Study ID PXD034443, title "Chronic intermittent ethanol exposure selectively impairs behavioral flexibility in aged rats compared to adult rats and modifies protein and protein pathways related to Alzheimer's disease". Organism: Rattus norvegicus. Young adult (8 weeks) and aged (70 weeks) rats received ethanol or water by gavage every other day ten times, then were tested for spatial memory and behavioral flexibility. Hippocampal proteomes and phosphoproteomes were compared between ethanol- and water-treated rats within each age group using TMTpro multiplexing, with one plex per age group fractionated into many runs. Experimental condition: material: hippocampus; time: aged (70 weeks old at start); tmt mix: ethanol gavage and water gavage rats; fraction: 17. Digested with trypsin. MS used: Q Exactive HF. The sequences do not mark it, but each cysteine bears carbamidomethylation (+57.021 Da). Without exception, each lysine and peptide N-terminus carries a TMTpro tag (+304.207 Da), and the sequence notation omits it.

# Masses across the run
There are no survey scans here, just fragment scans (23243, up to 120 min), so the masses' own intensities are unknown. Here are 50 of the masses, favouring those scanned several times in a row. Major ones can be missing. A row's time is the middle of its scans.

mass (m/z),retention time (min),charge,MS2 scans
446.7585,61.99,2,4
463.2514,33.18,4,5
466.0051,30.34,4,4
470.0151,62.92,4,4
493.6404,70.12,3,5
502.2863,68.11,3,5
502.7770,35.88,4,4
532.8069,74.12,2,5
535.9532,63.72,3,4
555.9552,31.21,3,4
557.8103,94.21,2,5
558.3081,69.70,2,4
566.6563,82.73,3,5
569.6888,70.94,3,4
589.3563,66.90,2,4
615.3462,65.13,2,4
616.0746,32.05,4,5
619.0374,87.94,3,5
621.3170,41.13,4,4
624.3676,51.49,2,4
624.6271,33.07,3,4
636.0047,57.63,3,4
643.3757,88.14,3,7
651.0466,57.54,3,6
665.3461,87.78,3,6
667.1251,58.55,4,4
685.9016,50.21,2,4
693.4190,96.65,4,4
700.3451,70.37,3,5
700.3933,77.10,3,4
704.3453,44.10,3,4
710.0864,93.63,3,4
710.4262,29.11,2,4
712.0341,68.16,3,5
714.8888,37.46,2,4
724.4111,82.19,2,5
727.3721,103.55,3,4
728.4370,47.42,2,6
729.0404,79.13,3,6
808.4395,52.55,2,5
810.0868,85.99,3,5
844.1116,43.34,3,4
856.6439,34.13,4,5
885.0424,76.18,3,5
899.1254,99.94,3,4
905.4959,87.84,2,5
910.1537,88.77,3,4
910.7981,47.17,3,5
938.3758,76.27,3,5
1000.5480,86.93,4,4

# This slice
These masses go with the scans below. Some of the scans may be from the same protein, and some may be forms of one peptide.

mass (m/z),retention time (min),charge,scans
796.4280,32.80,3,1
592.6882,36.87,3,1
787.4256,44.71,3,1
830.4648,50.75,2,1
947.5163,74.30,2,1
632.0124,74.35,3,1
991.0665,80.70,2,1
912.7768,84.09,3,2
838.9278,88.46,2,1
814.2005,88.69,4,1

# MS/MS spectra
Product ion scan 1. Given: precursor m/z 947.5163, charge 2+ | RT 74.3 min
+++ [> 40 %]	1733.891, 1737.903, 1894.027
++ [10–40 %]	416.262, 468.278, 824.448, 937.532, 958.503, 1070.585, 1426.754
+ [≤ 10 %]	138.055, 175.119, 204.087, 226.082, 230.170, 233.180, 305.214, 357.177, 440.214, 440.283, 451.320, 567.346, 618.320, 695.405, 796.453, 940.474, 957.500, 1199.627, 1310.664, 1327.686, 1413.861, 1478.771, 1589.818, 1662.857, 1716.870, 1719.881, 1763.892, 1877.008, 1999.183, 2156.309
Peptide: YVQELPLESDGALR
Certainty: 99%
Other candidates: none
From: von Willebrand factor A domain-containing protein 5A (Vwa5a, Q75WE7)
Fragment matches: 175.119 -> y1; 305.214 -> tag ion; 357.177 -> int. VQE; 416.262 -> y4; 440.283 -> a1; 468.278 -> b1; 567.346 -> b2; 618.320 -> y6; 695.405 -> b3; 796.453 -> a4; 824.448 -> b4; 937.532 -> b5; 940.474 -> y9-NH3; 957.500 -> y9; 958.503 -> y9+i; 1070.585 -> y10; 1199.627 -> y11; 1310.664 -> y12-NH3; 1327.686 -> y12; 1426.754 -> y13; 1478.771 -> b10; 1894.027 -> precursor

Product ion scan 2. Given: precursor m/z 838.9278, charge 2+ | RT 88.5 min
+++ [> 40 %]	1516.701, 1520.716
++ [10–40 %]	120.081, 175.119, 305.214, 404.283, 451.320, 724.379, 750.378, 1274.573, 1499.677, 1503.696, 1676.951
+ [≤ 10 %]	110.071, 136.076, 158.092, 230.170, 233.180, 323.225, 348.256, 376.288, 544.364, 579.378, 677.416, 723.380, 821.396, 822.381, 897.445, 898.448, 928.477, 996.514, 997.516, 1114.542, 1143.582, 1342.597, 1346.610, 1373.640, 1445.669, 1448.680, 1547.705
Peptide: VCGEFVFLMDR
Certainty: 99%
Other candidates: none
From: von Willebrand factor A domain-containing protein 5A (Vwa5a, Q75WE7)
Fragment matches: 120.081 -> imm(F); 158.092 -> y1-NH3; 175.119 -> y1; 305.214 -> tag ion; 376.288 -> a1; 404.283 -> b1; 750.378 -> b4; 897.445 -> b5; 898.448 -> b5+i; 996.514 -> b6; 997.516 -> b6+i; 1143.582 -> b7

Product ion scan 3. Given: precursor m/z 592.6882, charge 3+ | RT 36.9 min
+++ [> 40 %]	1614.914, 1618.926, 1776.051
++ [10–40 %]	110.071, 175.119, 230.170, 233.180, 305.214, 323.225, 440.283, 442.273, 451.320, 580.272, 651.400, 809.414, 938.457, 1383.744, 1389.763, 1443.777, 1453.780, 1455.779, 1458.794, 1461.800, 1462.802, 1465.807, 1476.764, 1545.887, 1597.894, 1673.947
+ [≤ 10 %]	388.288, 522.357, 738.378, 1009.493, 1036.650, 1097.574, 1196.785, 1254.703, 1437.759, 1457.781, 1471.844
Peptide: CDKIEAK
Certainty: 90%
Other candidates: none
From: Nucleosome assembly protein 1-like 5 (Nap1l5, Q5PPG6)
Fragment matches: 305.214 -> tag ion; 451.320 -> y1; 522.357 -> y2; 580.272 -> b2; 651.400 -> y3; 1196.785 -> y5; 1254.703 -> b5; 1776.051 -> precursor

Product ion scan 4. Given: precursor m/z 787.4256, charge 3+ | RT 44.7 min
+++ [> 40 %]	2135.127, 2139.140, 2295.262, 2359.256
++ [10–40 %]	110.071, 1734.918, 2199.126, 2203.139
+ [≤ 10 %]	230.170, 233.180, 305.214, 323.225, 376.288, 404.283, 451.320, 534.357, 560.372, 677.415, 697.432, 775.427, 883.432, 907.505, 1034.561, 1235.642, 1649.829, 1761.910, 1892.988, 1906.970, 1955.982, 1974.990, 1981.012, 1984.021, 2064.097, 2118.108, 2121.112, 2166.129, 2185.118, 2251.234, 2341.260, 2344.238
Peptide: VTTATEQAEREEIM(ox)K
Certainty: 90%
Other candidates: none
From: Protein numb homolog (Numb, Q2LC84)
Fragment matches: 305.214 -> tag ion; 376.288 -> a1; 404.283 -> b1; 451.320 -> y1; 534.357 -> y2-CH4SO; 677.415 -> b4; 907.505 -> b6; 1235.642 -> b9; 1649.829 -> b12; 1892.988 -> y14-CH4SO

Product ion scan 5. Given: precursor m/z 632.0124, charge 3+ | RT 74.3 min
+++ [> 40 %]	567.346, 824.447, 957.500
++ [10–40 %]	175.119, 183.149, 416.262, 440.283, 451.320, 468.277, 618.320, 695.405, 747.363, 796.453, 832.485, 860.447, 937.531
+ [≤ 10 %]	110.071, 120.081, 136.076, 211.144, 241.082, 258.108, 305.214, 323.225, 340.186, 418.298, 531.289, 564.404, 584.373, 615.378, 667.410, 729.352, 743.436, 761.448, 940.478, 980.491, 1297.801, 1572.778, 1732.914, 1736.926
Same neutral mass as scan 1, at another charge and at about the same time. The peaks in common include scan 1's b2, b3, b4, b5, y1, y4, y6 and y9.
Peptide: YVQELPLESDGALR
Certainty: 99%
Other candidates: none
From: von Willebrand factor A domain-containing protein 5A (Vwa5a, Q75WE7)
Fragment matches: 136.076 -> imm(Y); 175.119 -> y1; 183.149 -> int. LP-CO; 211.144 -> int. LP; 258.108 -> int. QE; 305.214 -> tag ion; 340.186 -> int. ELP; 416.262 -> y4; 440.283 -> a1; 468.277 -> b1; 531.289 -> y5; 567.346 -> b2; 618.320 -> y6; 667.410 -> a3; 695.405 -> b3; 729.352 -> y7-H2O; 747.363 -> y7; 796.453 -> a4; 824.447 -> b4; 860.447 -> y8; 937.531 -> b5; 940.478 -> y9-NH3; 957.500 -> y9

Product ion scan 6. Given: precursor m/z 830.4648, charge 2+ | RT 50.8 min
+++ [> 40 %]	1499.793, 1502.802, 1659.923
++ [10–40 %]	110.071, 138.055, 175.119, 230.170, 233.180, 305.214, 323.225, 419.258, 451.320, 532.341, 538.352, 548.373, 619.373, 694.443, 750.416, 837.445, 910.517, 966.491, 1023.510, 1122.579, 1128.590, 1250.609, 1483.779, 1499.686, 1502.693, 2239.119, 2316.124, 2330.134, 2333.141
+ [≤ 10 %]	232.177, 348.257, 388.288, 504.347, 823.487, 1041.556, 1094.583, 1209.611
Peptide: NLSMSEGVSK
Certainty: 99%
Other candidates: none
From: Krev interaction trapped protein 1 (Krit1, A6K277)
Fragment matches: 305.214 -> tag ion; 419.258 -> b1; 451.320 -> y1; 504.347 -> a2; 532.341 -> b2; 538.352 -> y2; 619.373 -> b3; 694.443 -> y4; 750.416 -> b4; 823.487 -> y5; 837.445 -> b5; 910.517 -> y6; 966.491 -> b6; 1023.510 -> b7; 1041.556 -> y7; 1094.583 -> a8; 1122.579 -> b8; 1128.590 -> y8; 1209.611 -> b9; 1659.923 -> precursor

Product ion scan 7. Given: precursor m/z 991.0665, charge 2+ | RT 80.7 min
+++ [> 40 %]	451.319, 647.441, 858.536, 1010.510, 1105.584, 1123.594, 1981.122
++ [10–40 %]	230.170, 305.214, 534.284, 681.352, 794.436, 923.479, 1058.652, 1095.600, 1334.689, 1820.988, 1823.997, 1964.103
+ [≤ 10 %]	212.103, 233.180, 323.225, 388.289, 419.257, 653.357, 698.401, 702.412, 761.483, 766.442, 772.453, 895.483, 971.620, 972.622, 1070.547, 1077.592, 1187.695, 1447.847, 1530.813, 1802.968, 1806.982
Peptide: NDFIESLPNPVK
Certainty: 99%
Other candidates: none
From: Nucleosome assembly protein 1-like 5 (Nap1l5, Q5PPG6)
Fragment matches: 212.103 -> int. PN; 305.214 -> tag ion; 419.257 -> b1; 451.319 -> y1; 534.284 -> b2; 647.441 -> y3; 653.357 -> a3; 681.352 -> b3; 761.483 -> y4; 766.442 -> a4; 794.436 -> b4; 858.536 -> y5; 895.483 -> a5; 923.479 -> b5; 971.620 -> y6; 972.622 -> y6+i; 1010.510 -> b6; 1058.652 -> y7; 1095.600 -> a7; 1105.584 -> b7-H2O; 1123.594 -> b7; 1187.695 -> y8; 1334.689 -> b9; 1447.847 -> y10; 1530.813 -> b11; 1981.122 -> precursor

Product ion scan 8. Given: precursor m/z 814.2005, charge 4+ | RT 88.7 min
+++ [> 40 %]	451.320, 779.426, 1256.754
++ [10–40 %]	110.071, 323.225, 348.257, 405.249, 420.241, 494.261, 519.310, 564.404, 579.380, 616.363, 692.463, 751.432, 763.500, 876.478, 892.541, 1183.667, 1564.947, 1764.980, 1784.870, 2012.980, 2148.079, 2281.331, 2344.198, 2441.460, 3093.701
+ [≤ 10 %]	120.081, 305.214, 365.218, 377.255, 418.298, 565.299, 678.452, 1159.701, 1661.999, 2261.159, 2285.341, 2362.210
Peptide: LFILQGPEEDREAESELTVTQLK
Certainty: 90%
Other candidates: none
From: Solute carrier family 4 member 1 adaptor protein (Slc4a1ap, A0A8I6A1K0)
Fragment matches: 120.081 -> imm(F); 305.214 -> tag ion; 418.298 -> b1; 451.320 -> y1; 564.404 -> y2; 678.452 -> b3; 692.463 -> y3; 2148.079 -> b16; 2261.159 -> b17; 2344.198 -> b18-H2O; 2362.210 -> b18
Apparently also in the isolation window: DVPYPPPLPPAVEAIQK, 3+, precursor 813.81. Ions: 519.310 -> b2; 579.380 -> y2; 616.363 -> b3; 763.500 -> y4; 779.426 -> b4; 876.478 -> b5; 892.541 -> y5; 1159.701 -> y8; 1183.667 -> b8; 1256.754 -> y9

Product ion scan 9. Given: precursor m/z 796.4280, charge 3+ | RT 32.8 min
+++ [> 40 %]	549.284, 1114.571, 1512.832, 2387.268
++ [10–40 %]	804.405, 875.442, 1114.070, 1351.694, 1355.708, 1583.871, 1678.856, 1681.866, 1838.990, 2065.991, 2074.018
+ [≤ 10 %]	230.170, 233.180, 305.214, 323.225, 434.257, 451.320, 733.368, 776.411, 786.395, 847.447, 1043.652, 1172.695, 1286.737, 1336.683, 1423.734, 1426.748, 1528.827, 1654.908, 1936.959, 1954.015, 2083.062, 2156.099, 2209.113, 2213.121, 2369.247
Peptide: EDPSAAPENECKK
Certainty: 99%
Other candidates: none
From: Solute carrier family 4 member 1 adaptor protein (Slc4a1ap, A0A8I6A1K0)
Fragment matches: 305.214 -> tag ion; 434.257 -> b1; 451.320 -> y1; 549.284 -> b2; 733.368 -> b4; 776.411 -> a5; 786.395 -> b5-H2O; 804.405 -> b5; 847.447 -> a6; 875.442 -> b6; 1043.652 -> y3; 1172.695 -> y4; 1286.737 -> y5; 1512.832 -> y7; 1583.871 -> y8; 1654.908 -> y9; 1838.990 -> y11; 1936.959 -> b12; 1954.015 -> y12; 2387.268 -> precursor

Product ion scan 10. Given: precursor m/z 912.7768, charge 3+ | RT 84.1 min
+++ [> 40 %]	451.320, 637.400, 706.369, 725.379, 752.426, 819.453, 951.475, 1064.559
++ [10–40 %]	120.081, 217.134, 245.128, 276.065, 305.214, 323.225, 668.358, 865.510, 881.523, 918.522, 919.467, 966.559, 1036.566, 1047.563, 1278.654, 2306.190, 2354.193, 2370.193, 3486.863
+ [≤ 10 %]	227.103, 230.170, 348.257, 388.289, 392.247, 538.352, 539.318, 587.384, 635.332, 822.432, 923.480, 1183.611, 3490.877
Peptide: SFEGPEIVDCDGCTIDWK
Certainty: 99%
Other candidates: none
From: Nucleosome assembly protein 1-like 4 (Nap1l4, Q5U2Z3)
Fragment matches: 120.081 -> imm(F); 227.103 -> int. PE; 276.065 -> int. DC; 305.214 -> tag ion; 392.247 -> b1; 451.320 -> y1; 539.318 -> b2; 637.400 -> y2; 668.358 -> b3; 725.379 -> b4; 752.426 -> y3; 822.432 -> b5; 865.510 -> y4; 923.480 -> a6; 951.475 -> b6; 966.559 -> y5; 1036.566 -> a7; 1064.559 -> b7; 1183.611 -> y7; 1278.654 -> b9

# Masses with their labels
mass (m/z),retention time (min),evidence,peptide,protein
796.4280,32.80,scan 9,EDPSAAPENECKK,Slc4a1ap
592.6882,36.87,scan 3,CDKIEAK,Nap1l5
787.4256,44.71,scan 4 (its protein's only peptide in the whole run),VTTATEQAEREEIM(ox)K,Numb (rests on one peptide)
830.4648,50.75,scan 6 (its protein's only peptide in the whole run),NLSMSEGVSK,Krit1 (rests on one peptide)
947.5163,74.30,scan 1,YVQELPLESDGALR,Vwa5a
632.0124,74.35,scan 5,YVQELPLESDGALR,Vwa5a
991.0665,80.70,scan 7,NDFIESLPNPVK,Nap1l5
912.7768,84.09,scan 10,SFEGPEIVDCDGCTIDWK,Nap1l4
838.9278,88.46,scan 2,VCGEFVFLMDR,Vwa5a
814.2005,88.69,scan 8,LFILQGPEEDREAESELTVTQLK,Slc4a1ap

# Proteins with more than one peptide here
- Scans 1, 2 and 5: 2 peptides of von Willebrand factor A domain-containing protein 5A (Vwa5a, Q75WE7). These scans cover residues 129-142 and 278-288 of its 822 residues.
- Scans 3 and 7: 2 peptides of Nucleosome assembly protein 1-like 5 (Nap1l5, Q5PPG6). These scans cover residues 54-65 and 78-84 of its 155 residues.
- Scans 8 and 9: 2 peptides of Solute carrier family 4 member 1 adaptor protein (Slc4a1ap, A0A8I6A1K0). These scans cover residues 217-239 and 673-685 of its 738 residues.